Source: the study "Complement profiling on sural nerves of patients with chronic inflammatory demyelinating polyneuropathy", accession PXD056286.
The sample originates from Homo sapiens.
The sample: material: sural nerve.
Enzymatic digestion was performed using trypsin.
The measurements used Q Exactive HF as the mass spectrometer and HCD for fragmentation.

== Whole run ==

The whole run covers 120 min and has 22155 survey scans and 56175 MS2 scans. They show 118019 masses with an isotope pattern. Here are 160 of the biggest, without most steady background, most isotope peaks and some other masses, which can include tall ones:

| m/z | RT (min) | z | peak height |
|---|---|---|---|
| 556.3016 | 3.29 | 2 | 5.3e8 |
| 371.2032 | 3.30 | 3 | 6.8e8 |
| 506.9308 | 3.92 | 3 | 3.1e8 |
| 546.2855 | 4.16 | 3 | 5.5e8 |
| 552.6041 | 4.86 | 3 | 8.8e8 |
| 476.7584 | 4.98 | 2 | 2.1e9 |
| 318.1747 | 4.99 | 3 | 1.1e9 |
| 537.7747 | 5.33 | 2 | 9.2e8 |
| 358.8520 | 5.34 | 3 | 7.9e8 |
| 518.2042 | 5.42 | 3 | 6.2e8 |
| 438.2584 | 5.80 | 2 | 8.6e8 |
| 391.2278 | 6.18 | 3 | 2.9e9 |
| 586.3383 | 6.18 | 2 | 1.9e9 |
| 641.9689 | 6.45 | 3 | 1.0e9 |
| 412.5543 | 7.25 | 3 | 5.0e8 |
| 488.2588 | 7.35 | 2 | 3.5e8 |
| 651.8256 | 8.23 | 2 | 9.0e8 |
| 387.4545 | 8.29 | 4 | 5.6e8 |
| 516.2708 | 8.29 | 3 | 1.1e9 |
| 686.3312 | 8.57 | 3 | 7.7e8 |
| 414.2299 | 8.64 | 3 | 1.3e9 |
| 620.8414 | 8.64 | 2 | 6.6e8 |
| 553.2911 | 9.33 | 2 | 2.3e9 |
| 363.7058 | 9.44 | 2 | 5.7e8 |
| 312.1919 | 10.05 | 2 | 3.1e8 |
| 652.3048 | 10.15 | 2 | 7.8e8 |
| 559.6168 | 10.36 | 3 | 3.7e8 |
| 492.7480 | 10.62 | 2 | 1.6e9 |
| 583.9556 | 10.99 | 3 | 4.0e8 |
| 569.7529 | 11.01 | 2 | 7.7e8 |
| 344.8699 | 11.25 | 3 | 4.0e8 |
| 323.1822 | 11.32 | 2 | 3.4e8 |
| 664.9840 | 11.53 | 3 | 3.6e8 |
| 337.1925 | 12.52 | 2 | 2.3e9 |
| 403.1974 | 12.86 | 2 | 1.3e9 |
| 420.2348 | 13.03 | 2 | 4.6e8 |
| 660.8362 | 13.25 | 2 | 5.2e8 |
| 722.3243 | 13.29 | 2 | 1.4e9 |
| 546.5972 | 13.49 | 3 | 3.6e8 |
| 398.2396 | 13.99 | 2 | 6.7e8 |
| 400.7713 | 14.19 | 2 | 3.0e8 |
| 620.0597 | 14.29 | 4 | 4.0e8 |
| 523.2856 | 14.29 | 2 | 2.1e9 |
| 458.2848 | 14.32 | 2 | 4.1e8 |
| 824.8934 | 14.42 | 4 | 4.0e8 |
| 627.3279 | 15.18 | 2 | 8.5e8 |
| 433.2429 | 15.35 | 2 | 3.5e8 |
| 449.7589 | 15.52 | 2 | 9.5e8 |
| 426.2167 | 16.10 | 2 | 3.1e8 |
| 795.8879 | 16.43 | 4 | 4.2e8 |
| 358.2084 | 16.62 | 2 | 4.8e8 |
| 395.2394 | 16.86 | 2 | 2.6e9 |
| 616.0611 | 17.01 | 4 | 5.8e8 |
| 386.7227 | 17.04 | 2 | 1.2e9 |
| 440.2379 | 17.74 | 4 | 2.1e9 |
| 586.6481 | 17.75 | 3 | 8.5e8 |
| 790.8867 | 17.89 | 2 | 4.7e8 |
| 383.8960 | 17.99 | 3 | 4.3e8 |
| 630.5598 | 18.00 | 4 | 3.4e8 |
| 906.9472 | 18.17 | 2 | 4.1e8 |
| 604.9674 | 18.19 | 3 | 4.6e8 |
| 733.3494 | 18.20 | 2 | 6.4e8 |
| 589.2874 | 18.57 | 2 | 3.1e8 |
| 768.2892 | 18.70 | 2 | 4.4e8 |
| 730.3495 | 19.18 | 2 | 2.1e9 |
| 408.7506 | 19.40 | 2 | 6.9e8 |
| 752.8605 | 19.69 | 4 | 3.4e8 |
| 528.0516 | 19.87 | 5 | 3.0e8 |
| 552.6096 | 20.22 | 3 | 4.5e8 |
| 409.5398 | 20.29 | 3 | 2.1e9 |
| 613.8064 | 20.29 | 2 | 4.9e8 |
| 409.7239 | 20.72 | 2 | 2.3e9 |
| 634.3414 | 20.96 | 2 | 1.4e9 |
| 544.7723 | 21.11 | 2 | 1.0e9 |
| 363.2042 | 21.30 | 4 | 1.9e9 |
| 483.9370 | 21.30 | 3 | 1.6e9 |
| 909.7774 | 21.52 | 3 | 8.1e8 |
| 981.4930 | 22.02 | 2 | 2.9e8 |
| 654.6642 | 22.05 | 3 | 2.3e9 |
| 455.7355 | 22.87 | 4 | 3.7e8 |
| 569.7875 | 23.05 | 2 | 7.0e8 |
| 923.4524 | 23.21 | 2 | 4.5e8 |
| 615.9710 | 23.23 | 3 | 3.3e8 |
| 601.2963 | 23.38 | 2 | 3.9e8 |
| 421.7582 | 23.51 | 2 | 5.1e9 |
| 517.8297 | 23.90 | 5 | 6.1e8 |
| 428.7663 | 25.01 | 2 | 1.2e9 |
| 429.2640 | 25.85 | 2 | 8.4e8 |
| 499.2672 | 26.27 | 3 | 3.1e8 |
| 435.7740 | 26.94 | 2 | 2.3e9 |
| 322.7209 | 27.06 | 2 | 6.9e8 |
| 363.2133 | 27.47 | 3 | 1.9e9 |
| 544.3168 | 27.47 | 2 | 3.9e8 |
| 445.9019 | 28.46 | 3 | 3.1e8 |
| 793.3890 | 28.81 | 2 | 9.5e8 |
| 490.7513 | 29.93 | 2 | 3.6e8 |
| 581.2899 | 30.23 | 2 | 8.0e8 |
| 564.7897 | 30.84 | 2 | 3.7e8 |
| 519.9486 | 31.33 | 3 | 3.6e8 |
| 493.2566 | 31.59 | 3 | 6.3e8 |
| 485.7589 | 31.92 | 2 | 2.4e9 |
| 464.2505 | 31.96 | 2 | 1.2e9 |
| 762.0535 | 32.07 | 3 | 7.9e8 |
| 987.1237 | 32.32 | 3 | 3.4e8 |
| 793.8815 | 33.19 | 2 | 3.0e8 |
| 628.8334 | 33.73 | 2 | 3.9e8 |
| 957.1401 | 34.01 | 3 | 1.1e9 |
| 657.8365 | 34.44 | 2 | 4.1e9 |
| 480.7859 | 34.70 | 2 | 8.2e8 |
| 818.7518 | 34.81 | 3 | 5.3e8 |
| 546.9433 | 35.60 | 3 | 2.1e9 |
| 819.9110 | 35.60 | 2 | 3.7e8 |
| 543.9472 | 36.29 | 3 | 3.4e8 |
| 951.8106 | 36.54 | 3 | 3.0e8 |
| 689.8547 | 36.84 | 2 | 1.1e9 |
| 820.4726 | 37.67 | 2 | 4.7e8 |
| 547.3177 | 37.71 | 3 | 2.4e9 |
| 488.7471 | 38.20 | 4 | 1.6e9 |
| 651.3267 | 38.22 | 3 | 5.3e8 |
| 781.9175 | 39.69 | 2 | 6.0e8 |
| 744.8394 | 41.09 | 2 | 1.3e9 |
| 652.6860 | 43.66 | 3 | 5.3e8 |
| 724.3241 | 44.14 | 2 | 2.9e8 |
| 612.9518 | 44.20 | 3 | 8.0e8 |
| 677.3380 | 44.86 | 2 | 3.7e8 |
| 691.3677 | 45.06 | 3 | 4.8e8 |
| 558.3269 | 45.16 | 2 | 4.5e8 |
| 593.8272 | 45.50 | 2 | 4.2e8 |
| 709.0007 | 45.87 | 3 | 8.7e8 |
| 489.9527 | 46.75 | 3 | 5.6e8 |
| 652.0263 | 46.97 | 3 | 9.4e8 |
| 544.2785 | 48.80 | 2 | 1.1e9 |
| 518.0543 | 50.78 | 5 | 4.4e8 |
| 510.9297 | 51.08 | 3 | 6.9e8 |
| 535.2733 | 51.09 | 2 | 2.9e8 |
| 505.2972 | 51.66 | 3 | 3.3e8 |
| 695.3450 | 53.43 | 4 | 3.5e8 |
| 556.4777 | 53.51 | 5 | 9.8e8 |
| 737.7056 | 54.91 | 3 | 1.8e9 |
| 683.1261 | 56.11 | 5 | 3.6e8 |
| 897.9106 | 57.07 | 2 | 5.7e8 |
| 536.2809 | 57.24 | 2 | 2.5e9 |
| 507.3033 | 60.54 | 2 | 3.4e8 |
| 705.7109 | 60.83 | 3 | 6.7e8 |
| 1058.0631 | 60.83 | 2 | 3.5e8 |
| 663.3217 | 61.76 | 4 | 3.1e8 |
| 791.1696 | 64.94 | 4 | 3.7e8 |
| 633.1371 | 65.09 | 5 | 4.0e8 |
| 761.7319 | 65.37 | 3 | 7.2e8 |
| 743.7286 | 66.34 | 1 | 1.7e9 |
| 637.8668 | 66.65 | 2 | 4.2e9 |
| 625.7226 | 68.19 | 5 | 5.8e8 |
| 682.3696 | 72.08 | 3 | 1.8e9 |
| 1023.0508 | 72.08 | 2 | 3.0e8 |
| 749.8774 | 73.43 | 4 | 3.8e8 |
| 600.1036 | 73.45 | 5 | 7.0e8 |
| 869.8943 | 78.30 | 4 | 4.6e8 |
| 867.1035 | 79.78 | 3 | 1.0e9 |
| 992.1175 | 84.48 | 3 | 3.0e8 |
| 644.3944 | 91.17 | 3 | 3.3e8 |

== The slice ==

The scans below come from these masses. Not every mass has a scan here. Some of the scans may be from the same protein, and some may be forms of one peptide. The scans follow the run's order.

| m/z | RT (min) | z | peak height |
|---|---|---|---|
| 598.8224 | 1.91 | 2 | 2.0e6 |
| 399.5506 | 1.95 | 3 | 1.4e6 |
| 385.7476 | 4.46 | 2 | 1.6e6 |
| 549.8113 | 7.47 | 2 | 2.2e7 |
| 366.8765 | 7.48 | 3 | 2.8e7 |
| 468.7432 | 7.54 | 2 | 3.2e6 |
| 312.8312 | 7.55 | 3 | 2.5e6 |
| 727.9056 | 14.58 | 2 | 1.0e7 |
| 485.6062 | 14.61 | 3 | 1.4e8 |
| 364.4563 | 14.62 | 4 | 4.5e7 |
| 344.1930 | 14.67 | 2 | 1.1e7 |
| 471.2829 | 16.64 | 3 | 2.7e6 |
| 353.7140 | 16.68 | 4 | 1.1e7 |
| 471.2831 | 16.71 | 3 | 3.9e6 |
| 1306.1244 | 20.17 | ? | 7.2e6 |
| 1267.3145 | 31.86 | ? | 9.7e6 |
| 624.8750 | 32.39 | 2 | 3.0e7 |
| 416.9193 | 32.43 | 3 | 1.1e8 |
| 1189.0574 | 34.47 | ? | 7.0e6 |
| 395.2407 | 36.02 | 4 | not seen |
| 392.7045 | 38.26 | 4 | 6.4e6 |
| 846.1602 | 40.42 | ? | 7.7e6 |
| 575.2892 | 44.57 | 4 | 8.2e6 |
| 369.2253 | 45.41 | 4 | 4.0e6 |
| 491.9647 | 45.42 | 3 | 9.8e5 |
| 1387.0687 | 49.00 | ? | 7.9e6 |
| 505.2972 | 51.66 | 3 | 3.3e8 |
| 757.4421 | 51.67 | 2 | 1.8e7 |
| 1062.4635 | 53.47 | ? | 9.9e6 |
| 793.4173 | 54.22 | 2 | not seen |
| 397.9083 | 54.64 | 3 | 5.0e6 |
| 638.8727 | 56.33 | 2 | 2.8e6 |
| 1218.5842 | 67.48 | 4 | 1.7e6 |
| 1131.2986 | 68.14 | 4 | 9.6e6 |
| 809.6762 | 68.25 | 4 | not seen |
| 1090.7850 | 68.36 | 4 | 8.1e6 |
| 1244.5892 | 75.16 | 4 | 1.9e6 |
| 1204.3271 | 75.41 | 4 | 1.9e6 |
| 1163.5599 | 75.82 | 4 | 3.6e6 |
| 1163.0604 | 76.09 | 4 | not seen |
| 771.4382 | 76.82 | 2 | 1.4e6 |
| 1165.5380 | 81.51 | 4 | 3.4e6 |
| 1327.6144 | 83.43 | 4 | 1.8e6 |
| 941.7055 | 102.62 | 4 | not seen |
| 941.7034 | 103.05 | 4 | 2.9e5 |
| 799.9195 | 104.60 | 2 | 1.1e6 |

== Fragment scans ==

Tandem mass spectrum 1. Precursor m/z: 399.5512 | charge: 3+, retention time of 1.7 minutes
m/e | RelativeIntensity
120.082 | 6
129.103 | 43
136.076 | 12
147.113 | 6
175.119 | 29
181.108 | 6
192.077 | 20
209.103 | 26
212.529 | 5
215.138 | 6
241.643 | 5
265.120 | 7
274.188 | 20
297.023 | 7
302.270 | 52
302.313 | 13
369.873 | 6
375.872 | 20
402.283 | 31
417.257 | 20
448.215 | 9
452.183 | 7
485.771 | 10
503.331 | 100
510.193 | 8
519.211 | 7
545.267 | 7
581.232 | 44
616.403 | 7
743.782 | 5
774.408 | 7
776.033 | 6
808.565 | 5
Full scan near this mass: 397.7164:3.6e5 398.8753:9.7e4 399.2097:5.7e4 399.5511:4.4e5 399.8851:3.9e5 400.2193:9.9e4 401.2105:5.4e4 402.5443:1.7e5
Peptide matches:
1. AHENEITKVR (firm, 99%)
Ion assignments:
y4: 503.331
b5: 581.232
y3: 402.283
y1: 175.119
b2: 209.103
y9^3+: 375.872
y2: 274.188
y8-H2O^2+: 485.771
internal HENE: 510.193
internal IT: 215.138
a2: 181.108

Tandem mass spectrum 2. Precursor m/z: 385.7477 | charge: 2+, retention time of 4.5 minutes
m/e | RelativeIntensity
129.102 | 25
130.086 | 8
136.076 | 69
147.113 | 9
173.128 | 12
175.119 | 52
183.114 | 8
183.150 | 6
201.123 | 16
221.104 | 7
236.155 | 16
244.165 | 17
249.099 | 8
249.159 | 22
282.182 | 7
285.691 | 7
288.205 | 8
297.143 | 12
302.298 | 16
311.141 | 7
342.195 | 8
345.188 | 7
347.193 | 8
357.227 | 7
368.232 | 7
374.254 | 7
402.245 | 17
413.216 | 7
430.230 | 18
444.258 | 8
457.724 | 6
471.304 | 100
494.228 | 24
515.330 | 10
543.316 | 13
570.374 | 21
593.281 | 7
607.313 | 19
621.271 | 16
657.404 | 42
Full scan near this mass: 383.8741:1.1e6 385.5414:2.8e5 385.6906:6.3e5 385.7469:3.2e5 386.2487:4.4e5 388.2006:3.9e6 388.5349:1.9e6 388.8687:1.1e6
Peptide matches:
1. ISVPAKR (firm, 99%)
Ion assignments:
y4: 471.304
y1: 175.119
y6: 657.404
y5: 570.374
y4^2+: 236.155
b2: 201.123
a2: 173.128
b2-H2O: 183.114
y3-NH3: 357.227
b3-H2O: 282.182
y3: 374.254
y5^2+: 285.691

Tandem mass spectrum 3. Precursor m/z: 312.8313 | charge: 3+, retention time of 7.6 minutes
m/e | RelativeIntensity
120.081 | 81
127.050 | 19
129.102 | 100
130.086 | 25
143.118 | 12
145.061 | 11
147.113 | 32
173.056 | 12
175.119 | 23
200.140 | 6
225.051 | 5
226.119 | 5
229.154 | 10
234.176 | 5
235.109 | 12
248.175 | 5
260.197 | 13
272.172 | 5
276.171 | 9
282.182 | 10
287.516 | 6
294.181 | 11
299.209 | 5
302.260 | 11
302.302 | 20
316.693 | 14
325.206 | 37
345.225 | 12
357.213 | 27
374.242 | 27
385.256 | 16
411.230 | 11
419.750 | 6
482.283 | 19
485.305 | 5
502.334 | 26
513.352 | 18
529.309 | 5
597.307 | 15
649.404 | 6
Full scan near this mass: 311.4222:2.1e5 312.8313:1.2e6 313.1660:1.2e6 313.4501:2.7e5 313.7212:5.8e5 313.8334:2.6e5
Peptide matches:
1. DGDFKNLK (firm, 99%)
Ion assignments:
y1-H2O: 129.102
imm. F: 120.081
y5^2+: 325.206
y1: 147.113
y3-NH3: 357.213
y3: 374.242
y4: 502.334
y1-NH3: 130.086
y5-NH3^2+: 316.693
y2: 260.197
b2: 173.056
y7^2+: 411.230
a2: 145.061
internal FK: 276.171
y5: 649.404
y4-NH3: 485.305
internal FK-CO: 248.175

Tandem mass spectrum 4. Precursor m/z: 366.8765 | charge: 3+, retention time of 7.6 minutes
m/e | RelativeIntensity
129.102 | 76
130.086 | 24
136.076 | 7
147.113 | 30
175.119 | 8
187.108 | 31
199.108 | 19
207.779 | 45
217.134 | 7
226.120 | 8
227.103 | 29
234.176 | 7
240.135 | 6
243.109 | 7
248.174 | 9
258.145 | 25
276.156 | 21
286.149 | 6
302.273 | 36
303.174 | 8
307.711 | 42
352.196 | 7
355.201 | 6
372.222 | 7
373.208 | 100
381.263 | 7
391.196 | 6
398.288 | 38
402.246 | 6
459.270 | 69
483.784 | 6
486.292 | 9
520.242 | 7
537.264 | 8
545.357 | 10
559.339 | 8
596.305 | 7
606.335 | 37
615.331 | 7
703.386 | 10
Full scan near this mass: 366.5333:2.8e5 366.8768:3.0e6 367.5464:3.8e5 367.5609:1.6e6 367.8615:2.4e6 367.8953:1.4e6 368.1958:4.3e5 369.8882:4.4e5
Peptide matches:
1. NQLKELPEK (firm, 99%)
Ion assignments:
y3: 373.208
y1-H2O: 129.102
y3^2+: 187.108
y1: 147.113
y2-H2O: 258.145
y1-NH3: 130.086
y2: 276.156
y4: 486.292
y5: 615.331
b2: 243.109
y6^2+: 372.222
b5-NH3: 596.305
y3-H2O: 355.201
y8-H2O^2+: 483.784
Apparently also in the isolation window: RLKPFGVQR (3+, m/z 367.56): y1 175.119, b3 398.288, y3 402.246, y4 459.270, y5 606.335, y6 703.386

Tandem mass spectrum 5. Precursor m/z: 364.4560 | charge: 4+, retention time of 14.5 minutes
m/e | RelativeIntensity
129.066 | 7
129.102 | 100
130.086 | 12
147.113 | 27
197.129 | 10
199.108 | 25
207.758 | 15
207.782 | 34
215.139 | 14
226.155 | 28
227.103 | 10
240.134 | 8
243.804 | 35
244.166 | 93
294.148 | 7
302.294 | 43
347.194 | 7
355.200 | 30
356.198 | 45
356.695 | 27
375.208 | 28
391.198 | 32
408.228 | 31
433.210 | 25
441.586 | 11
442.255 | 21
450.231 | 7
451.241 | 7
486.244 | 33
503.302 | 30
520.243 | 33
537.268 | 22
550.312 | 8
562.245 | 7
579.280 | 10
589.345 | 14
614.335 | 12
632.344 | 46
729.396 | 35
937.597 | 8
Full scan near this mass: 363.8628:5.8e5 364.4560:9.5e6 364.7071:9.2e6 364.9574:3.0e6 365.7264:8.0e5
Relative to scan 4, this peptide measures about 356.19 Da heavier. Recurring here: that scan's y1. Moved by the same mass, divided by the ion's charge: scan 4's y2 to 632.344 (y5 here), y3 to 729.396 (y6 here), y6^2+ to 550.312 (y9^2+ here).
Peptide matches:
1. NQLKELPEKMPK (firm, 99%)
Ion assignments:
y1-H2O: 129.102
y2: 244.166
y5: 632.344
b3: 356.198
y6^3+: 243.804
y6: 729.396
y4: 503.302
b6-NH3^2+: 355.200
y3: 375.208
y2-H2O: 226.155
y6-NH3^2+: 356.695
y1: 147.113
internal PE-CO: 199.108
y5-H2O: 614.335
y1-NH3: 130.086
internal PE: 227.103
y9^2+: 550.312

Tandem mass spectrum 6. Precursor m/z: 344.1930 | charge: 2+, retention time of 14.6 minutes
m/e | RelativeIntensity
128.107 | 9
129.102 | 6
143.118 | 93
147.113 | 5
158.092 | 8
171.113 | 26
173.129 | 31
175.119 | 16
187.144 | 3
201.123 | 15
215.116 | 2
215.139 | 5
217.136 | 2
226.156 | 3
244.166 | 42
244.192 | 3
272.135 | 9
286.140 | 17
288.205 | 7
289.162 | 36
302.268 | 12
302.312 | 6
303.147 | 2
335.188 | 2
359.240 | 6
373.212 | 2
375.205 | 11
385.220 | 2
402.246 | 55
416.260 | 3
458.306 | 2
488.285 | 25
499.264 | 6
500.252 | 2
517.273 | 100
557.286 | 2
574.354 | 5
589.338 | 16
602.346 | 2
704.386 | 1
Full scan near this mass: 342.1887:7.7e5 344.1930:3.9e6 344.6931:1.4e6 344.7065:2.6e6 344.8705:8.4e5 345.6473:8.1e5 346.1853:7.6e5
Peptide matches:
1. GLDLGGR (good, 95%)
Ion assignments:
y5: 517.273
a2: 143.118
y4: 402.246
y3: 289.162
b2: 171.113
b3: 286.140
y1: 175.119
y3-NH3: 272.135
y1-NH3: 158.092
y5-H2O: 499.264
y5-NH3: 500.252
y4-NH3: 385.220
prec-H2O^2+: 335.188
y2-NH3: 215.116

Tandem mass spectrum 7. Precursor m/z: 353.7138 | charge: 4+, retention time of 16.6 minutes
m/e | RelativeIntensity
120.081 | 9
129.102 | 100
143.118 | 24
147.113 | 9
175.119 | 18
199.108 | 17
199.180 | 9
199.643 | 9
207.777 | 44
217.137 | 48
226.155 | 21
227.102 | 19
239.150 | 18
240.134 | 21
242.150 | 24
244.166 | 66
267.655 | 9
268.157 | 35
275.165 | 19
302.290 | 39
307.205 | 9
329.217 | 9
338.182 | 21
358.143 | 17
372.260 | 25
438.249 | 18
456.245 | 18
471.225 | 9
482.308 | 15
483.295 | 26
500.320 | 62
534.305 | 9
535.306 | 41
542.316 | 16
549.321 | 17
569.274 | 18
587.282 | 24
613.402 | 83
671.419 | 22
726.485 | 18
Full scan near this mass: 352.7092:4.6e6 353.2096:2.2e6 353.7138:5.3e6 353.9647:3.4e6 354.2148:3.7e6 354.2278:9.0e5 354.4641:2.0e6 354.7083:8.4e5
Peptide matches:
1. VKTPEMIIQKPK (firm, 99%)
Ion assignments:
y1-H2O: 129.102
y5: 613.402
y2: 244.166
y4: 500.320
y4-NH3: 483.295
y3: 372.260
y4-NH3^2+: 242.150
y2-H2O: 226.155
internal KTPE: 456.245
y6: 726.485
internal PEM: 358.143
y9^2+: 542.316
y4-H2O: 482.308
y5^2+: 307.205
y1: 147.113
b3: 329.217
internal PEMI: 471.225

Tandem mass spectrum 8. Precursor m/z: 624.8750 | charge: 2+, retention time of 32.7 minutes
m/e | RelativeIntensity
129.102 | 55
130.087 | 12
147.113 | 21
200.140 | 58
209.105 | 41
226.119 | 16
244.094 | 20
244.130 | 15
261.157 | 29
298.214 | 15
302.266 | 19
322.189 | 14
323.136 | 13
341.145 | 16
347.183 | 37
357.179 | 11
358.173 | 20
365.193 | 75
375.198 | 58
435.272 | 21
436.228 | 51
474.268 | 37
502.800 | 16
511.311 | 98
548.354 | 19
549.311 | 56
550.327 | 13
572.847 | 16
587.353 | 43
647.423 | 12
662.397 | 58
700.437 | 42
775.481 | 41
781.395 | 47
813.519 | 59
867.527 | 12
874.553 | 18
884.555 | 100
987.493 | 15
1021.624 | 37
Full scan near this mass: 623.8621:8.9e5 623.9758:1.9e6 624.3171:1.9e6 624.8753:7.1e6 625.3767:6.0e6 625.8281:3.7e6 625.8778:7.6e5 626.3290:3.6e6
Peptide matches:
1. NLHALILVNNK (firm, 99%)
Ion assignments:
y8: 884.555
y9^2+: 511.311
b3: 365.193
y7: 813.519
y3: 375.198
a2: 200.140
b6: 662.397
b5: 549.311
y1-H2O: 129.102
b4: 436.228
y5: 587.353
y6: 700.437
internal HA: 209.105
b7: 775.481
y9: 1021.624
b3-H2O: 347.183
y4: 474.268
y2: 261.157
y1: 147.113
internal LHAL: 435.272
y3-NH3: 358.173
b8: 874.553
y9-NH3^2+: 502.800
y2-NH3: 244.130
internal ALI: 298.214
internal LHA: 322.189
y1-NH3: 130.087
y8-NH3: 867.527

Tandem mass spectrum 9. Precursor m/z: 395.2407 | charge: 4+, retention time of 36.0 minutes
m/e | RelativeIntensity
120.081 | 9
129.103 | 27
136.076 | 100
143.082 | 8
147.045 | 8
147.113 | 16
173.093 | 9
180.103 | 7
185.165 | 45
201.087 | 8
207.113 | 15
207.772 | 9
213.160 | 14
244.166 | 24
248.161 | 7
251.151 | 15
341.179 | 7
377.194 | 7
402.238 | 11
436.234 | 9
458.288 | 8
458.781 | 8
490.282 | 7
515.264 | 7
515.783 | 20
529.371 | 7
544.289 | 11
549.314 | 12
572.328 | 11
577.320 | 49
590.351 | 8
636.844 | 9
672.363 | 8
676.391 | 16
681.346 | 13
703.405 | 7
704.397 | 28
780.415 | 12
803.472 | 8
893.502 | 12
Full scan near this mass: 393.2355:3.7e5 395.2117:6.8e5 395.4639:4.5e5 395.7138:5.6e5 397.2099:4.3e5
Compared with scan 8, the neutral mass is about 329.20 Da heavier. The peaks in common include scan 8's b4, b5 and y1. Shifted by that mass: scan 8's y2 to 590.351 (y5 here), y3 to 704.397 (y6 here), y4 to 803.472 (y7 here).
Peptide matches:
1. NLHALILVNN[+0.9840]KISK (good, 85%)
2. NLHALILVN[+0.9840]NKISK (speculative, 10%)
Ion assignments for the first candidate:
y6: 704.397
y1-H2O: 129.103
y1: 147.113
b5: 549.314
y7^2+: 402.238
b4: 436.234
y8^2+: 458.781
y7: 803.472
y5: 590.351

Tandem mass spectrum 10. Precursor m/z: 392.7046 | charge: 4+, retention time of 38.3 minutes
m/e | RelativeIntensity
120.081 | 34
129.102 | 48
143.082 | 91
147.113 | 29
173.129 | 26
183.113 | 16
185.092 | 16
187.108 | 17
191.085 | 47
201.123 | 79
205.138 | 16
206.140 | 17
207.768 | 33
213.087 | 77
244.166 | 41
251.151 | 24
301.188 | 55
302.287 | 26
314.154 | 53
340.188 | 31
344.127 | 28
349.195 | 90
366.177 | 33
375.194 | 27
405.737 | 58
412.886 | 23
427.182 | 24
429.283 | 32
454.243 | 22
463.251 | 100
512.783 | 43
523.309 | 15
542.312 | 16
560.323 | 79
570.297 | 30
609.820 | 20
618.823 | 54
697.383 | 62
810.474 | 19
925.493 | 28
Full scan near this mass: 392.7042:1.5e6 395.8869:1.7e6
Peptide matches:
1. ISMPDVDLHMKGPK (firm, 99%)
Ion assignments:
y8^2+: 463.251
y6^2+: 349.195
y5: 560.323
b2: 201.123
internal PD: 213.087
y6: 697.383
y7^2+: 405.737
y3: 301.188
y11^2+: 618.823
b3-H2O: 314.154
y1-H2O: 129.102
y9^2+: 512.783
y2: 244.166
internal DLH: 366.177
y4: 429.283
y10^2+: 570.297
y1: 147.113
internal MPD: 344.127
y8: 925.493
a2: 173.129
internal PDVD: 427.182
internal LH: 251.151
y11^3+: 412.886
y8-H2O^2+: 454.243
y11-H2O^2+: 609.820
y7: 810.474
b2-H2O: 183.113
internal PD-CO: 185.092

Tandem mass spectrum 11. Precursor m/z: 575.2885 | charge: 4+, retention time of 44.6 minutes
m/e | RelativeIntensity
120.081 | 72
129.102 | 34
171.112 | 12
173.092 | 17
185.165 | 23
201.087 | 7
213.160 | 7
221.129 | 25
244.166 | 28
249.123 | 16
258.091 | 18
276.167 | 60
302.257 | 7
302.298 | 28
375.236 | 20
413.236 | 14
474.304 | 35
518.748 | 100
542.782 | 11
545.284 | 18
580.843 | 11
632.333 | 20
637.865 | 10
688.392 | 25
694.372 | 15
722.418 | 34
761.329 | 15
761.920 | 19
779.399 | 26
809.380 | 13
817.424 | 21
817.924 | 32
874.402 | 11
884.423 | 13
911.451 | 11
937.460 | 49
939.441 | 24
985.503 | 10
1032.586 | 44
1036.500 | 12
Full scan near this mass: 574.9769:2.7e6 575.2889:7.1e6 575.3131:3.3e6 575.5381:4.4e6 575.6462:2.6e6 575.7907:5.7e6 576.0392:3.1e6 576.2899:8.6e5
Peptide matches:
1. MPTFSTPGAKGEGPDVHMTLPK (tentative, 60%)
2. something else (tentative, 40%)
Ion assignments:
imm. F: 120.081
y1-H2O: 129.102
y16^2+ isotope: 817.924
y2: 244.166
y16^2+: 817.424
y16^3+: 545.284
y7^2+: 413.236
Apparently also in the isolation window: EAFTNKPNVFTVVTR (3+, m/z 574.98): b2 201.087, y2 276.167, y3 375.236, y4 474.304, y6 722.418, y9 1032.586

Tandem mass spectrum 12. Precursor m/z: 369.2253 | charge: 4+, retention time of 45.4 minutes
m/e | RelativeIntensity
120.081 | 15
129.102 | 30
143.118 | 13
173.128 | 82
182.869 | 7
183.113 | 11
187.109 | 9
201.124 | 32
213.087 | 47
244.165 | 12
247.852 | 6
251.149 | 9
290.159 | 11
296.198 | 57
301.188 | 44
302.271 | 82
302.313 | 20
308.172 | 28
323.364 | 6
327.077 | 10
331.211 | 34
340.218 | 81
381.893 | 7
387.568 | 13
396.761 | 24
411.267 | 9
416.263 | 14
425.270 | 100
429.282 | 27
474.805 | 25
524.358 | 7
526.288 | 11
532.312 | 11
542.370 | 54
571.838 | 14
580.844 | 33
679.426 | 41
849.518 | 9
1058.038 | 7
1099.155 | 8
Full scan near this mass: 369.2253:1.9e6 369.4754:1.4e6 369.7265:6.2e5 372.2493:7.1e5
Peptide matches:
1. ISIPDVGLHLKGPK (firm, 99%)
Ion assignments:
y8^2+: 425.270
a2: 173.128
y6^2+: 340.218
b3-H2O: 296.198
y5: 542.370
internal PD: 213.087
y3: 301.188
y6: 679.426
y11^2+: 580.844
b2: 201.124
y1-H2O: 129.102
internal GLH: 308.172
y4: 429.282
y9^2+: 474.805
y7^2+: 396.761
y11-H2O^2+: 571.838
y11^3+: 387.568
y2: 244.165
b5: 526.288
y10^2+: 532.312
b2-H2O: 183.113
b4: 411.267
y8: 849.518
internal LH: 251.149

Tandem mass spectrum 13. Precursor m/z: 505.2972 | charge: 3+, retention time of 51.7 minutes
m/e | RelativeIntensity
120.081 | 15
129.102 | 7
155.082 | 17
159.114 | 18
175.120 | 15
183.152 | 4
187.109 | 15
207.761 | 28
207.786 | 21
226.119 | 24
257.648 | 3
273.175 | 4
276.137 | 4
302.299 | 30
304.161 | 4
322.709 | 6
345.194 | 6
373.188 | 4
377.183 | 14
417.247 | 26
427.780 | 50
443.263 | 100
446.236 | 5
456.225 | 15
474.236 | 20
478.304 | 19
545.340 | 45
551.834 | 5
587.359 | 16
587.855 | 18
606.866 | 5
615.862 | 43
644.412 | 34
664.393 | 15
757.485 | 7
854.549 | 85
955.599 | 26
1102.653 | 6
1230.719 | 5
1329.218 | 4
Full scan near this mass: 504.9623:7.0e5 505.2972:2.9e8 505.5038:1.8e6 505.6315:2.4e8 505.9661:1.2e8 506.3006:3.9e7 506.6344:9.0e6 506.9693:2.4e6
Peptide matches:
1. VSPGAFTPLVKLER (firm, 99%)
Ion assignments:
y12^3+: 443.263
y7: 854.549
y7^2+: 427.780
y4: 545.340
y11^2+: 615.862
y5: 644.412
y8: 955.599
y3: 417.247
internal PGA: 226.119
internal PGAFT: 474.236
y8^2+: 478.304
a2: 159.114
internal PG: 155.082
y10^2+: 587.359
y12^2+: 664.393
y1: 175.120
imm. F: 120.081
b2: 187.109
internal GAFT: 377.183
y6: 757.485
y9: 1102.653
y5^2+: 322.709
y11: 1230.719
y11-H2O^2+: 606.866
y9^2+: 551.834
internal PGAF: 373.188
y2: 304.161
y4^2+: 273.175
internal GAF: 276.137

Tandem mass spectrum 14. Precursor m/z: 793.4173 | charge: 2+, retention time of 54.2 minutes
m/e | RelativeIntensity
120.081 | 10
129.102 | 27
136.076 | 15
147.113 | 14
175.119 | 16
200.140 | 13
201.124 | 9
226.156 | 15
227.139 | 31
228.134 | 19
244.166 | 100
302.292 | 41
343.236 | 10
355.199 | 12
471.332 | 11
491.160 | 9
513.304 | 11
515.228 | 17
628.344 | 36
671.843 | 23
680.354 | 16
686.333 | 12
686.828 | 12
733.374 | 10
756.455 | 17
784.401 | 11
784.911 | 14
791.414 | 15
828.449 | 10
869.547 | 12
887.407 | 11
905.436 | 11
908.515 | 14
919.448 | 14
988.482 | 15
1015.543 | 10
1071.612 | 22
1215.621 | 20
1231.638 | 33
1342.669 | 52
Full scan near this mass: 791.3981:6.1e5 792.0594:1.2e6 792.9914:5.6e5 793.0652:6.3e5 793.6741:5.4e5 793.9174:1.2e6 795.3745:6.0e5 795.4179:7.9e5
Peptide matches:
1. [+27.9949]-VVQC[+57.0215]SDLGLDKVPK (good, 85%)
2. something else (speculative, 15%)
Ion assignments:
y2: 244.166
b12: 1342.669
y11: 1231.638
b2: 227.139
y1-H2O: 129.102
b12^2+: 671.843
y10: 1071.612
internal VQ: 228.134
b4: 515.228
y7: 756.455
y12^2+: 680.354
y2-H2O: 226.156
y1: 147.113
prec-NH3^2+: 784.911
internal VQ-CO: 200.140
b3: 355.199
y8: 869.547
b8: 887.407
prec-H2O^2+: 784.401
y4: 471.332
y3: 343.236
internal QC[+57.0215]SD: 491.160

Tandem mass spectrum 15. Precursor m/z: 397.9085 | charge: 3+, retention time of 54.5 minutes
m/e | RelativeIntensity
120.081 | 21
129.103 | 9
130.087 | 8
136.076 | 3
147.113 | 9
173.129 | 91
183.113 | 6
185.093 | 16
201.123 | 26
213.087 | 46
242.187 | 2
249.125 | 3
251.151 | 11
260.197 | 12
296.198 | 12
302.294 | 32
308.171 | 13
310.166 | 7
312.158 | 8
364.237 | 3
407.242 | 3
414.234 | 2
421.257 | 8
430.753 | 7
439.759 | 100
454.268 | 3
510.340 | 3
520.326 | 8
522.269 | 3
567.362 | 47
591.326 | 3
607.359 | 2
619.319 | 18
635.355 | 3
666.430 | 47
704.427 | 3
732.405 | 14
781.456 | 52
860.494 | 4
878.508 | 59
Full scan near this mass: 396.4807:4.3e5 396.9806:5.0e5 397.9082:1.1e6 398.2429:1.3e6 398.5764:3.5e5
Against scan 12, the neutral mass is about 282.17 Da lighter. Shared peaks include scan 12's b2. Shifted by that mass, divided by the ion's charge: scan 12's y4 to 147.113 (y1 here), y5 to 260.197 (y2 here), y8 to 567.362 (y5 here), y11^2+ to 439.759 (y8^2+ here).
Peptide matches:
1. ISIPDVGLHLK (firm, 99%)
Ion assignments:
y8^2+: 439.759
a2: 173.129
y8: 878.508
y7: 781.456
y5: 567.362
y6: 666.430
internal PD: 213.087
b2: 201.123
internal PDVGLH: 619.319
internal PD-CO: 185.093
internal GLH: 308.171
b3-H2O: 296.198
y2: 260.197
internal LH: 251.151
y1: 147.113
y1-H2O: 129.103
internal GLHL: 421.257
internal PDV: 312.158
y1-NH3: 130.087
y8-H2O^2+: 430.753
b2-H2O: 183.113
y8-H2O: 860.494
y4: 510.340
internal VGLH: 407.242
internal LHL: 364.237
y2-H2O: 242.187

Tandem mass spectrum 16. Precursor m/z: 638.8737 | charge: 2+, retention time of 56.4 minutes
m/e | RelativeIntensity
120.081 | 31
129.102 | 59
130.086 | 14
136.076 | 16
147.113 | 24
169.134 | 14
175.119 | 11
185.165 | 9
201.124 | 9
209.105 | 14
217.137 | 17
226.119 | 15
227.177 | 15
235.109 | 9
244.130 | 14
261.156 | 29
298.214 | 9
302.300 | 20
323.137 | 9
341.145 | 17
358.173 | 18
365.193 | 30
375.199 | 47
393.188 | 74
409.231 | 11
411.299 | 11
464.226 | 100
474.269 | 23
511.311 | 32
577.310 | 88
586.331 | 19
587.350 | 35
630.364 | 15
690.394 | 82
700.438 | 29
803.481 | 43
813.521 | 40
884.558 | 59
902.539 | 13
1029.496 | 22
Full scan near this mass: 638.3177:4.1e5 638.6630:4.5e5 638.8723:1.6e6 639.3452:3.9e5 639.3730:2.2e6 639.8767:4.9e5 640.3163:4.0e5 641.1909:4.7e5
Against scan 8, this peptide measures about 28.00 Da heavier. Recurring here: scan 8's y2, y3, y4, y5, y6, y7, y8 and y9^2+. Moved by the same mass: that scan's b3 to 393.188, b4 to 464.226, b5 to 577.310, b6 to 690.394, b7 to 803.481.
Peptide matches:
1. [+27.9949]-NLHALILVNNK (good, 90%)
Ion assignments:
b4: 464.226
b5: 577.310
b6: 690.394
b3: 393.188
y8: 884.558
y1-H2O: 129.102
y3: 375.199
b7: 803.481
y7: 813.521
y5: 587.350
y9^2+: 511.311
a3: 365.193
y2: 261.156
y6: 700.438
y1: 147.113
y4: 474.269
y3-NH3: 358.173
internal LI: 227.177
prec-NH3^2+: 630.364
y2-NH3: 244.130
internal HA: 209.105
y1-NH3: 130.086
b8: 902.539
internal ALIL: 411.299
internal ALI: 298.214

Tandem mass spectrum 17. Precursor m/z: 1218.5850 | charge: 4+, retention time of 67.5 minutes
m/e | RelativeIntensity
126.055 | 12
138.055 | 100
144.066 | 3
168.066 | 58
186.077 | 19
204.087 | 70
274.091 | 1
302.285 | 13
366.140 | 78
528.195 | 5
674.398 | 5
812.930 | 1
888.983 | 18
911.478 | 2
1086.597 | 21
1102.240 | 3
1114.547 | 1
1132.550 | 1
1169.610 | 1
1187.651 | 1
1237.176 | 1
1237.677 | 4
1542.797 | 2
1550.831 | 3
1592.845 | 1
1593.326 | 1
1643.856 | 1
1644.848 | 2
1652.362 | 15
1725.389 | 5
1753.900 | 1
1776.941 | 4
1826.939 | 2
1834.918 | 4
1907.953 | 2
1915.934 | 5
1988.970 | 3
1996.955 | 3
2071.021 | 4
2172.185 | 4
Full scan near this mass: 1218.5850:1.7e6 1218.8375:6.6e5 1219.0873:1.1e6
Peptide matches: unknown

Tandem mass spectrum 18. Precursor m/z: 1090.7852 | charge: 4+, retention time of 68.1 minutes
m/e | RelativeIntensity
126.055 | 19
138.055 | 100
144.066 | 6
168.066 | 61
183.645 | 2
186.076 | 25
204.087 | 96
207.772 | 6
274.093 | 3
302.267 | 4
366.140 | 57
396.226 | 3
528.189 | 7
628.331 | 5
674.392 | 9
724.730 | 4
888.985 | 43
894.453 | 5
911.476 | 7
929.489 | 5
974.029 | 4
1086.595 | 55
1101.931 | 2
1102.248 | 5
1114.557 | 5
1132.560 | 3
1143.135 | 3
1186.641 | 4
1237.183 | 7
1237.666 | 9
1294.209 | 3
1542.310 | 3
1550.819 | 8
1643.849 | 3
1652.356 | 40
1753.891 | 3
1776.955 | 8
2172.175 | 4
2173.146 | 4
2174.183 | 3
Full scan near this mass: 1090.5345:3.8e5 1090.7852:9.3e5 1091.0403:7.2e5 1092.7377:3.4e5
Peptide matches:
1. IADTN[+1257.4494]ITSIPQGLPPSLTELHLDGNKISR isolated at M+2 (good, 90%)
Ion assignments:
ox HexNAc fragment: 138.055
ox HexNAc: 204.087
ox HexNAc-2H2O: 168.066
ox HexHexNAc: 366.140
y20^2+: 1086.595
y16^2+: 888.985
Y1^2+: 1652.356
ox HexNAc-H2O: 186.076
y6: 674.392
y16: 1776.955
Y0^2+: 1550.819
ox Hex2HexNAc: 528.189
b9-H2O: 911.476
y23^2+: 1237.183
ox HexNAc fragment: 144.066
b9: 929.489
b6: 628.331
y20: 2172.175
y22^2+: 1186.641
y20^3+: 724.730
y18^2+: 974.029
internal IPQG: 396.226
y21^2+: 1143.135
Y2^2+: 1753.891
Y1^3+: 1101.931

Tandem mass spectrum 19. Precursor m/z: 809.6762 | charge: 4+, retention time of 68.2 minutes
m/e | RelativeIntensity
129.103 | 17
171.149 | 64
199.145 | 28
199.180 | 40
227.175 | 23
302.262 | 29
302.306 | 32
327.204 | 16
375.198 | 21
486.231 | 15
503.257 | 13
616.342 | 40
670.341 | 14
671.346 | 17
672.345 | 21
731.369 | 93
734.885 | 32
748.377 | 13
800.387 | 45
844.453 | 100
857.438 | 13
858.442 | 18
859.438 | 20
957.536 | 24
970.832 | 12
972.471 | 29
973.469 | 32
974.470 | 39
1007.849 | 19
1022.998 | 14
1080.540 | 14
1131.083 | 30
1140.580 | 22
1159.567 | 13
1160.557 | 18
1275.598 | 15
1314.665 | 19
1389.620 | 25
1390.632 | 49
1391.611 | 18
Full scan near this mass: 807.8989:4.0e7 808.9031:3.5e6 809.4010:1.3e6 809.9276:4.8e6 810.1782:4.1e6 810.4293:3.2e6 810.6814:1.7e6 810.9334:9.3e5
Peptide matches:
1. VVQC[+57.0215]SDLGLDKVPKDLPPDTTLLDLQNNK (good, 90%)
Ion assignments:
y7: 844.453
y6: 731.369
a2: 171.149
y5: 616.342
internal LL-CO: 199.180
y13^2+: 734.885
b21-H2O^2+: 1131.083
b2: 199.145
y8: 957.536
internal LL: 227.175
y3: 375.198
b12: 1314.665
y1-H2O: 129.103
b3: 327.204
y4-NH3: 486.231
y4: 503.257

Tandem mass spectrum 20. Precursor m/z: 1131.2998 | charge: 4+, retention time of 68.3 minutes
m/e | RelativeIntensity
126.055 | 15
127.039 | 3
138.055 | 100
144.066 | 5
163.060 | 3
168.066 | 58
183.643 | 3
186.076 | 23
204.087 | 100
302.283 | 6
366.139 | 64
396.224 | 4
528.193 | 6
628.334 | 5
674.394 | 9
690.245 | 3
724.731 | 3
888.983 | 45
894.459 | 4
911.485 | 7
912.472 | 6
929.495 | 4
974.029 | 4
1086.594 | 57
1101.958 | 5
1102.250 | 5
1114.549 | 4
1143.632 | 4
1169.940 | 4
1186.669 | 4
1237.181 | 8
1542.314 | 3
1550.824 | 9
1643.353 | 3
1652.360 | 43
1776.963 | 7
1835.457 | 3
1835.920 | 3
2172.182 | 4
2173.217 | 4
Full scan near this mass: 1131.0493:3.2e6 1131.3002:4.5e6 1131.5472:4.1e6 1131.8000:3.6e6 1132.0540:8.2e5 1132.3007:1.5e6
Peptide matches:
1. IADTN[+1419.5022]ITSIPQGLPPSLTELHLDGNKISR isolated at M+2 (good, 90%)
Ion assignments:
ox HexNAc fragment: 138.055
ox HexNAc: 204.087
ox HexHexNAc: 366.139
ox HexNAc-2H2O: 168.066
y20^2+: 1086.594
y16^2+: 888.983
Y1^2+: 1652.360
ox HexNAc-H2O: 186.076
y6: 674.394
Y0^2+: 1550.824
y23^2+: 1237.181
y16: 1776.963
b9-H2O: 911.485
ox Hex2HexNAc: 528.193
b9-NH3: 912.472
b6: 628.334
ox HexNAc fragment: 144.066
b9: 929.495
y20: 2172.182
y18^2+: 974.029
internal IPQG: 396.224
y20^3+: 724.731

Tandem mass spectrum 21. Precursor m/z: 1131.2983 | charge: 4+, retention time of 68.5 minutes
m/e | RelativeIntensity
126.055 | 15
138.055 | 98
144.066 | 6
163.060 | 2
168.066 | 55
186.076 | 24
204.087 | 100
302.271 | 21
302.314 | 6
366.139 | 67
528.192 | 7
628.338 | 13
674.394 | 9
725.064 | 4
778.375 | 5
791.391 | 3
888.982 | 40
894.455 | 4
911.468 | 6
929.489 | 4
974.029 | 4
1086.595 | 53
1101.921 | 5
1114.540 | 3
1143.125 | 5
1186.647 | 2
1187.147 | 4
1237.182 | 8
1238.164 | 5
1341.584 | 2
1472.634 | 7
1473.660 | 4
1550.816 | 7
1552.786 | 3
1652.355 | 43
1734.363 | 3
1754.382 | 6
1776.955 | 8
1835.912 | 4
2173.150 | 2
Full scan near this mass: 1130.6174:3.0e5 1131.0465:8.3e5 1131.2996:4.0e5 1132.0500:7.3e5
Peptide matches:
1. IADTNITSIPQGLPPSLTELHLDGNKISR carrying about 1420 Da of N-glycan of unsettled composition, taking the precursor as the M+2 isotope peak (good, 90%)
Ion assignments:
ox HexNAc: 204.087
ox HexNAc fragment: 138.055
ox HexHexNAc: 366.139
ox HexNAc-2H2O: 168.066
y20^2+: 1086.595
Y1^2+: 1652.355
y16^2+: 888.982
ox HexNAc-H2O: 186.076
b6: 628.338
y6: 674.394
y23^2+: 1237.182
y16: 1776.955
Y0^2+: 1550.816
ox Hex2HexNAc: 528.192
b9-H2O: 911.468
ox HexNAc fragment: 144.066
Y1^3+: 1101.921
y21^2+: 1143.125
b9: 929.489
y22^2+ isotope: 1187.147
y18^2+: 974.029
y22^2+: 1186.647

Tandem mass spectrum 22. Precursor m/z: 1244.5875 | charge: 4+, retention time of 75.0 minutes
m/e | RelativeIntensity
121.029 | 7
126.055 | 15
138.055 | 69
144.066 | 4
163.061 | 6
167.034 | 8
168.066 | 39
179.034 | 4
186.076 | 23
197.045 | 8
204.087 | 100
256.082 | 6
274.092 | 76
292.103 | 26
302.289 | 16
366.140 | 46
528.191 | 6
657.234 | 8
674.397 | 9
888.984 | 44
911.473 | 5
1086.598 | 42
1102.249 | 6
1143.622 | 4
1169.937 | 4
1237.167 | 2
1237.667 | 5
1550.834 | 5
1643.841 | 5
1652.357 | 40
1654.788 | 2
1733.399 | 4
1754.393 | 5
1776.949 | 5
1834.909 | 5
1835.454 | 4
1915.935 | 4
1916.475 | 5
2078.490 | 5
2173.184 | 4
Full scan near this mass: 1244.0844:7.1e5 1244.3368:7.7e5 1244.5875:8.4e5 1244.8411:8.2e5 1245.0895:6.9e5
Peptide matches: no confident match

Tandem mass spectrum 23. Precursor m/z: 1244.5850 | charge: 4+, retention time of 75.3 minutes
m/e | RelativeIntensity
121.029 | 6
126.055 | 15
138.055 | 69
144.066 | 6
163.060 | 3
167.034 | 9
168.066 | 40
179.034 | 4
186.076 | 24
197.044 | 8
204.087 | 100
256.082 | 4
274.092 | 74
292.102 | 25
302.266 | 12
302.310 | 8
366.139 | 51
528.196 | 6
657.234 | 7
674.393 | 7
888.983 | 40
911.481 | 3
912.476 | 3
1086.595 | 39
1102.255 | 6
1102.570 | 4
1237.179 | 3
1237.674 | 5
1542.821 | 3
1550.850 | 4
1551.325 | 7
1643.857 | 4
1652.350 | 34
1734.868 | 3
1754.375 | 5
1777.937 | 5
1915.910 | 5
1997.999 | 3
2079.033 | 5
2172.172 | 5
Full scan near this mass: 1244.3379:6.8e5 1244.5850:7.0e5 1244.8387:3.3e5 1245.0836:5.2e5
Peptide matches: unassigned

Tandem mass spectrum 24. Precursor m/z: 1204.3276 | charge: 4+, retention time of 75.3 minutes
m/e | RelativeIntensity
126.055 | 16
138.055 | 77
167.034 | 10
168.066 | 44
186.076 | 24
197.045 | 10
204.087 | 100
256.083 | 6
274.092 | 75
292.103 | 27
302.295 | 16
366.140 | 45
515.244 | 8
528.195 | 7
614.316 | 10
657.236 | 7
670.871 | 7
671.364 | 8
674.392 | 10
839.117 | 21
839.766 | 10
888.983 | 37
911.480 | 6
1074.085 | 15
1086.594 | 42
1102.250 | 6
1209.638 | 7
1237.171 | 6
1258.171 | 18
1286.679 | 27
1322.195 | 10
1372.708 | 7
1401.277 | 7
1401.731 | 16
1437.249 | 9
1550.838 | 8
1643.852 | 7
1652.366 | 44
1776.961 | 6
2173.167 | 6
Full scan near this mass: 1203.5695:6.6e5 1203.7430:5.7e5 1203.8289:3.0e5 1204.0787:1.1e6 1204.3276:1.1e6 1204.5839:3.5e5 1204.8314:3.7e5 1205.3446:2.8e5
Peptide matches:
1. IADTNITSIPQGLPPSLTELHLDGNKISR carrying about 1712 Da of N-glycan of unsettled composition, taking the precursor as the M+2 isotope peak (good, 90%)
Ion assignments:
ox HexNAc: 204.087
ox HexNAc fragment: 138.055
ox HexHexNAc: 366.140
ox HexNAc-2H2O: 168.066
Y1^2+: 1652.366
y20^2+: 1086.594
y16^2+: 888.983
ox HexNAc-H2O: 186.076
y6: 674.392
Y0^2+: 1550.838
b5: 515.244
ox Hex2HexNAc: 528.195
y26^2+: 1401.277
b9-H2O: 911.480
y23^2+: 1237.171
y16: 1776.961

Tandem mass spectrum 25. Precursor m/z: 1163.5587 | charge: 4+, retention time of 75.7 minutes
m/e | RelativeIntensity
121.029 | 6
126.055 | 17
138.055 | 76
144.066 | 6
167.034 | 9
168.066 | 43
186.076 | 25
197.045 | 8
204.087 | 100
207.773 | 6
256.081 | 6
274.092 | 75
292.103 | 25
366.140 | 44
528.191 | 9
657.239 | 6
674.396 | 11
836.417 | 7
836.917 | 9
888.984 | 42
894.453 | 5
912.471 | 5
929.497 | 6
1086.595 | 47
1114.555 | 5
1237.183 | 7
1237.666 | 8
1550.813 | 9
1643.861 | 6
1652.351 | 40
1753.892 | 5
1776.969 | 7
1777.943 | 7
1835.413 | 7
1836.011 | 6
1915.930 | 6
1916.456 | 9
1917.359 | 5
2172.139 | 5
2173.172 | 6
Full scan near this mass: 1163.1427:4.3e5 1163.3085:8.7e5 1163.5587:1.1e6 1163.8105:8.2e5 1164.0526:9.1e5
Peptide matches: none found

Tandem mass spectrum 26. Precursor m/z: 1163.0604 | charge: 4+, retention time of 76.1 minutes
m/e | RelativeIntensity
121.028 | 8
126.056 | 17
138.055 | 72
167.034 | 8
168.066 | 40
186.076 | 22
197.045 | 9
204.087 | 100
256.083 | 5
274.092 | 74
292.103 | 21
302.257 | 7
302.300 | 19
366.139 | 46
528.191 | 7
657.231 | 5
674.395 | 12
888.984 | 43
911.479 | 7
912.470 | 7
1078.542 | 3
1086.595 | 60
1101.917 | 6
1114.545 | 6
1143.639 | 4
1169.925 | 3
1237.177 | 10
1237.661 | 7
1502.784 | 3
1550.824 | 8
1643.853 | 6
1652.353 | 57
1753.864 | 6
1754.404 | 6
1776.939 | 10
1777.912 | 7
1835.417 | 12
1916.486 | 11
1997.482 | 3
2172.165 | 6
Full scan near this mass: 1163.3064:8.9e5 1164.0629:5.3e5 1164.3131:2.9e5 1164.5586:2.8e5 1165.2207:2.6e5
Peptide matches: no reliable match

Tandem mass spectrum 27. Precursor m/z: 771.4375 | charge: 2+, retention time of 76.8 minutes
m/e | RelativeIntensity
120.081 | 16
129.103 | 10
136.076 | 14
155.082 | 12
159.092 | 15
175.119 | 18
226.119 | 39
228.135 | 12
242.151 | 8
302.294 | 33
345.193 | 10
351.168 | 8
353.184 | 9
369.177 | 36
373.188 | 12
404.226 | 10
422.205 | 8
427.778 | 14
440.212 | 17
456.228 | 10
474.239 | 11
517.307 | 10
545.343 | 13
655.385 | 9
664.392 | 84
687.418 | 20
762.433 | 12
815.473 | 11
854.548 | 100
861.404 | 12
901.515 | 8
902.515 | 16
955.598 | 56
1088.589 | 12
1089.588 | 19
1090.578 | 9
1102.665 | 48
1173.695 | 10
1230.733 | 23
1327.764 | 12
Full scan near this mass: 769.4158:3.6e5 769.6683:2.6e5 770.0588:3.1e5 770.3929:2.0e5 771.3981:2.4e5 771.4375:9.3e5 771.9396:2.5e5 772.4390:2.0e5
Compared with scan 13, this peptide measures about 27.99 Da heavier. The peaks in common include that scan's y1, y4, y7, y7^2+, y8, y9, y11 and y12^2+.
Peptide matches:
1. [+27.9949]-VSPGAFTPLVKLER (fair, 80%)
2. something else (speculative, 20%)
Ion assignments:
y7: 854.548
y12^2+: 664.392
y8: 955.598
y9: 1102.665
internal PGA: 226.119
b4: 369.177
y11: 1230.733
y1: 175.119
b5: 440.212
imm. F: 120.081
y7^2+: 427.778
y4: 545.343
internal PG: 155.082
y12: 1327.764
prec-H2O^2+: 762.433
internal PGAF: 373.188
internal PGAFT: 474.239
y10: 1173.695
y12-H2O^2+: 655.385
b4-H2O: 351.168
b5-H2O: 422.205

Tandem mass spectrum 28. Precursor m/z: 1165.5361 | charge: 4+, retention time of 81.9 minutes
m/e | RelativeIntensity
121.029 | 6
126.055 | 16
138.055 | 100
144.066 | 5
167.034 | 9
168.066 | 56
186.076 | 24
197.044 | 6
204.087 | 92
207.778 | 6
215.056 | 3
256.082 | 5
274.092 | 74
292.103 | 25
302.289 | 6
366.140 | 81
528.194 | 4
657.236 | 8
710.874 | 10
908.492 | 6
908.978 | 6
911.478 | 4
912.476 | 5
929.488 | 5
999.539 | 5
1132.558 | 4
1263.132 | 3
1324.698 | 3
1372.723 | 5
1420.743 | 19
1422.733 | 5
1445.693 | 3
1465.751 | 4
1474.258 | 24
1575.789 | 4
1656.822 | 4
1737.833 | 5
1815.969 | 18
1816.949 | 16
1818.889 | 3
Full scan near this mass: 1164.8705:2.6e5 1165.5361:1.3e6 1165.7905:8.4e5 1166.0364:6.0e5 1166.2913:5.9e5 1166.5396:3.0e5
Peptide matches: unidentified

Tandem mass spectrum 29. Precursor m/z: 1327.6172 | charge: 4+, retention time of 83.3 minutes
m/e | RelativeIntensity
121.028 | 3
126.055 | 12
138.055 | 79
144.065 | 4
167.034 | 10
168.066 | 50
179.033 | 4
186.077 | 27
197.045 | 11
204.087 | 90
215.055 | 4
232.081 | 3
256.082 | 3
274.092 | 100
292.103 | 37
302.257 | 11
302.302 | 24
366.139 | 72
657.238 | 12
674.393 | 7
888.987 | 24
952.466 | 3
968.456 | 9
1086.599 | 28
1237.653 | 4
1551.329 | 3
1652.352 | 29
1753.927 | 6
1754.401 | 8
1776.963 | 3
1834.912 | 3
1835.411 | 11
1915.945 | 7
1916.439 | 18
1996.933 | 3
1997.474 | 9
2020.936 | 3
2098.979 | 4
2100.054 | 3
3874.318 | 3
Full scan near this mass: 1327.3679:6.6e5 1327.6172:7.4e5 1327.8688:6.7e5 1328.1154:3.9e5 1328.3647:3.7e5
Peptide matches: no reliable match

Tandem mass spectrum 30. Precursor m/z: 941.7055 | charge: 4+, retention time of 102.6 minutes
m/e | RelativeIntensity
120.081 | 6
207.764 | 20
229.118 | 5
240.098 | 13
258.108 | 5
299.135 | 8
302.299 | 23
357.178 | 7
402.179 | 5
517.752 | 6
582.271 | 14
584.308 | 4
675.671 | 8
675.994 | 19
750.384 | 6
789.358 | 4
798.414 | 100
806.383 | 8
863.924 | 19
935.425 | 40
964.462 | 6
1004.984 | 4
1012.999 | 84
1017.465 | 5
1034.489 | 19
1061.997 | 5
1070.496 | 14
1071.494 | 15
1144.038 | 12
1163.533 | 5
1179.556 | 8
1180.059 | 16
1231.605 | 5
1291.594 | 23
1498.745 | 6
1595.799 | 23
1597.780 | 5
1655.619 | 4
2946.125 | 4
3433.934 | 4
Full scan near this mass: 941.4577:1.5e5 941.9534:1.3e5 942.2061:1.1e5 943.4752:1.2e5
Peptide matches:
1. NPVNYFAEVEQIAFDPSNMPPGIEASPDKMLQGR isolated at M+2 (good, 90%)
Ion assignments:
y15^2+: 798.414
y19^2+: 1012.999
b8: 935.425
y15: 1595.799
b11: 1291.594
b9: 1034.489
y16^2+: 863.924
y22^2+ isotope: 1180.059
y20^2+: 1070.496
internal EQ-H2O: 240.098
y21^2+: 1144.038
b7: 806.383
y19^3+: 675.671
internal PSN: 299.135
y22^2+: 1179.556
internal VEQ: 357.178
imm. F: 120.081
y14: 1498.745
y18^2+: 964.462
b10: 1163.533
internal EQ: 258.108
y11: 1231.605
y20-NH3^2+: 1061.997
b9-NH3: 1017.465
internal EV: 229.118
b7-NH3: 789.358

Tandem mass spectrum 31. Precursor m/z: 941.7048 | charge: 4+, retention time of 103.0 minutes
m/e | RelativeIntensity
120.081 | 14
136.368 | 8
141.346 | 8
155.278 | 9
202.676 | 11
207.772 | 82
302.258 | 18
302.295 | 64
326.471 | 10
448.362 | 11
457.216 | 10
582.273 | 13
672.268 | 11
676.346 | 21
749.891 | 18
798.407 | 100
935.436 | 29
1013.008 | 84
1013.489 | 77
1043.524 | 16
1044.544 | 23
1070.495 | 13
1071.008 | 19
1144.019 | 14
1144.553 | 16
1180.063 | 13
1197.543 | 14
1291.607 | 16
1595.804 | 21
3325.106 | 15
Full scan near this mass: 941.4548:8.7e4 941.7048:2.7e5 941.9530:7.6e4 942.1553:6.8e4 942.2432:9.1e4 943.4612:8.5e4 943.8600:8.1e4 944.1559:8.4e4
Peptide matches:
1. NPVNYFAEVEQIAFDPSN[+0.9840]MPPGIEASPDKMLQGR isolated at M+1 (tentative, 60%)
2. something else (tentative, 40%)
Ion assignments:
y15^2+: 798.407
y19^2+: 1013.489
b8: 935.436
y15: 1595.804
y20^2+: 1071.008
y14^2+: 749.891
y21^2+: 1144.553
b11: 1291.607
imm. F: 120.081
y22^2+: 1180.063

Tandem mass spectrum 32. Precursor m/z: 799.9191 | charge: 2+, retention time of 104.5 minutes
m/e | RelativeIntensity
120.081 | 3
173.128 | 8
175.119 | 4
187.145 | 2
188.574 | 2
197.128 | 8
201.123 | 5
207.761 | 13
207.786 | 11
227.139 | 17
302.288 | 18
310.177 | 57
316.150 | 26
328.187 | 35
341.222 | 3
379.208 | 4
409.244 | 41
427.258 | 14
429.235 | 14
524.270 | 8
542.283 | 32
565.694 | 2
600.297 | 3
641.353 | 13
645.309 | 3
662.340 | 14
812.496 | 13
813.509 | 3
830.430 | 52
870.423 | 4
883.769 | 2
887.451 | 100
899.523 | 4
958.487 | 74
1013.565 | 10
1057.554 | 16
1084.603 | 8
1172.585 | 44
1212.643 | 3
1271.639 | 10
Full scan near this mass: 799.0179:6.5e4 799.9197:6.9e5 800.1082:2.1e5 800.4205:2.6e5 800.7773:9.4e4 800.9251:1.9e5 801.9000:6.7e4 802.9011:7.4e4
Peptide matches:
1. [+42.0106]-ALTVDVAGPAPWGFR (firm, 99%)
Ion assignments:
y8: 887.451
y9: 958.487
b3-H2O: 310.177
y7: 830.430
y11: 1172.585
b4-H2O: 409.244
b3: 328.187
b5: 542.283
internal TVD: 316.150
b2: 227.139
y10: 1057.554
internal LTVD: 429.235
y5: 662.340
b4: 427.258
b6: 641.353
y12: 1271.639
internal TV-CO: 173.128
b5-H2O: 524.270
internal TV: 201.123
y8-NH3: 870.423
y3: 379.208
y1: 175.119
y5-NH3: 645.309
imm. F: 120.081

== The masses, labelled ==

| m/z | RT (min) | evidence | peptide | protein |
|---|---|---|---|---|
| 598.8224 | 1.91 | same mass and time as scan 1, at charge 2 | AHENEITKVR | DCN |
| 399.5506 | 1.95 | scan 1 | AHENEITKVR | DCN |
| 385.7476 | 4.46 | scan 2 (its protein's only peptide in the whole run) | ISVPAKR | SYNPO2 (rests on one peptide) |
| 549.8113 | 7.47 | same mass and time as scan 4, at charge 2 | NQLKELPEK | DCN |
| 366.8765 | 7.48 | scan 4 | NQLKELPEK | DCN |
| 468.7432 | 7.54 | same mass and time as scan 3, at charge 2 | DGDFKNLK | DCN |
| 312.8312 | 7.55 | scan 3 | DGDFKNLK | DCN |
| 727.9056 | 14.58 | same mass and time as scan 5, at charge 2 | NQLKELPEKMPK | DCN |
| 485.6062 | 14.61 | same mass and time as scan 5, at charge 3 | NQLKELPEKMPK | DCN |
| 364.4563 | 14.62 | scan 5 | NQLKELPEKMPK | DCN |
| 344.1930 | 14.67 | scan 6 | GLDLGGR | AHNAK |
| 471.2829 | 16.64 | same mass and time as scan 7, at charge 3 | VKTPEMIIQKPK | AHNAK |
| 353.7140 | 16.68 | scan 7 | VKTPEMIIQKPK | AHNAK |
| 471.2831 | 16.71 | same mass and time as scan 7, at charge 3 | VKTPEMIIQKPK | AHNAK |
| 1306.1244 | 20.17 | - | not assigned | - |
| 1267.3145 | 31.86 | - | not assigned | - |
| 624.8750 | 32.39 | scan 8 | NLHALILVNNK | DCN |
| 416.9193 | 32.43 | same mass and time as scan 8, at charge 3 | NLHALILVNNK | DCN |
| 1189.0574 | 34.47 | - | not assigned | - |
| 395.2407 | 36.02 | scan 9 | NLHALILVNN[+0.9840]KISK (site uncertain) | DCN |
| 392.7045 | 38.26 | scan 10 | ISMPDVDLHMKGPK | AHNAK |
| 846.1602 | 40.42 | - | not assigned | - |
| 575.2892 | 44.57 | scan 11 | MPTFSTPGAKGEGPDVHMTLPK (uncertain) | AHNAK, if the peptide is right |
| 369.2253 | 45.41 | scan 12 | ISIPDVGLHLKGPK | AHNAK |
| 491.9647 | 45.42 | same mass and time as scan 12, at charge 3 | ISIPDVGLHLKGPK | AHNAK |
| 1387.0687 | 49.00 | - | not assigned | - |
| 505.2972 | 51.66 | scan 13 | VSPGAFTPLVKLER | DCN |
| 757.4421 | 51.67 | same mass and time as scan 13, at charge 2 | VSPGAFTPLVKLER | DCN |
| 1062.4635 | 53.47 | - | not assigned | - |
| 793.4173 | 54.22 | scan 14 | [+27.9949]-VVQC[+57.0215]SDLGLDKVPK | DCN |
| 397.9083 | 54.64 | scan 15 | ISIPDVGLHLK | AHNAK |
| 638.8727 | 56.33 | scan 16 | [+27.9949]-NLHALILVNNK | DCN |
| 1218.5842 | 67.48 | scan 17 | not assigned | - |
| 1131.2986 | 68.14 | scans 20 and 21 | IADTN[+1419.5022]ITSIPQGLPPSLTELHLDGNKISR isolated at M+2 | DCN |
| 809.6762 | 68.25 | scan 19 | VVQC[+57.0215]SDLGLDKVPKDLPPDTTLLDLQNNK | DCN |
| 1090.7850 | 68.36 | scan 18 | IADTN[+1257.4494]ITSIPQGLPPSLTELHLDGNKISR isolated at M+2 | DCN |
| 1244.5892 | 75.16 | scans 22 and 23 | not assigned | - |
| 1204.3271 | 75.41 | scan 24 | IADTNITSIPQGLPPSLTELHLDGNKISR plus an N-glycan near 1712 Da; its composition is open, taking the precursor as the M+2 isotope peak | DCN |
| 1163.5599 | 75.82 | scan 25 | not assigned | - |
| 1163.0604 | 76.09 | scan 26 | not assigned | - |
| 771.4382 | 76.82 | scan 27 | [+27.9949]-VSPGAFTPLVKLER (uncertain) | DCN, if the peptide is right |
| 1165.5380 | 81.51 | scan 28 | not assigned | - |
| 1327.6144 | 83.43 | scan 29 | not assigned | - |
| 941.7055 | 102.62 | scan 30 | NPVNYFAEVEQIAFDPSNMPPGIEASPDKMLQGR isolated at M+2 | CAT |
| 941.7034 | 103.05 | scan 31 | NPVNYFAEVEQIAFDPSN[+0.9840]MPPGIEASPDKMLQGR isolated at M+1 (uncertain) | CAT, if the peptide is right |
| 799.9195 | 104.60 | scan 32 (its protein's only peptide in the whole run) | [+42.0106]-ALTVDVAGPAPWGFR | PDLIM2 (rests on one peptide) |

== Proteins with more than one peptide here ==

- Scans 1, 3, 4, 5, 8, 9, 13, 14, 16, 18, 19, 20, 21 and 24: 10 peptides of Decorin (DCN, P07585). These scans cover residues 64-92, 98-133, 139-150, 157-166 and 207-235 of its 359 residues. Scan 27 may belong here too.
- Scans 6, 7, 10, 12 and 15: 5 peptides of Neuroblast differentiation-associated protein AHNAK (AHNAK, Q09666). These scans cover residues 264-270, 488-499, 946-959 and 1451-1464 of its 5890 residues. Scan 11 may belong here too.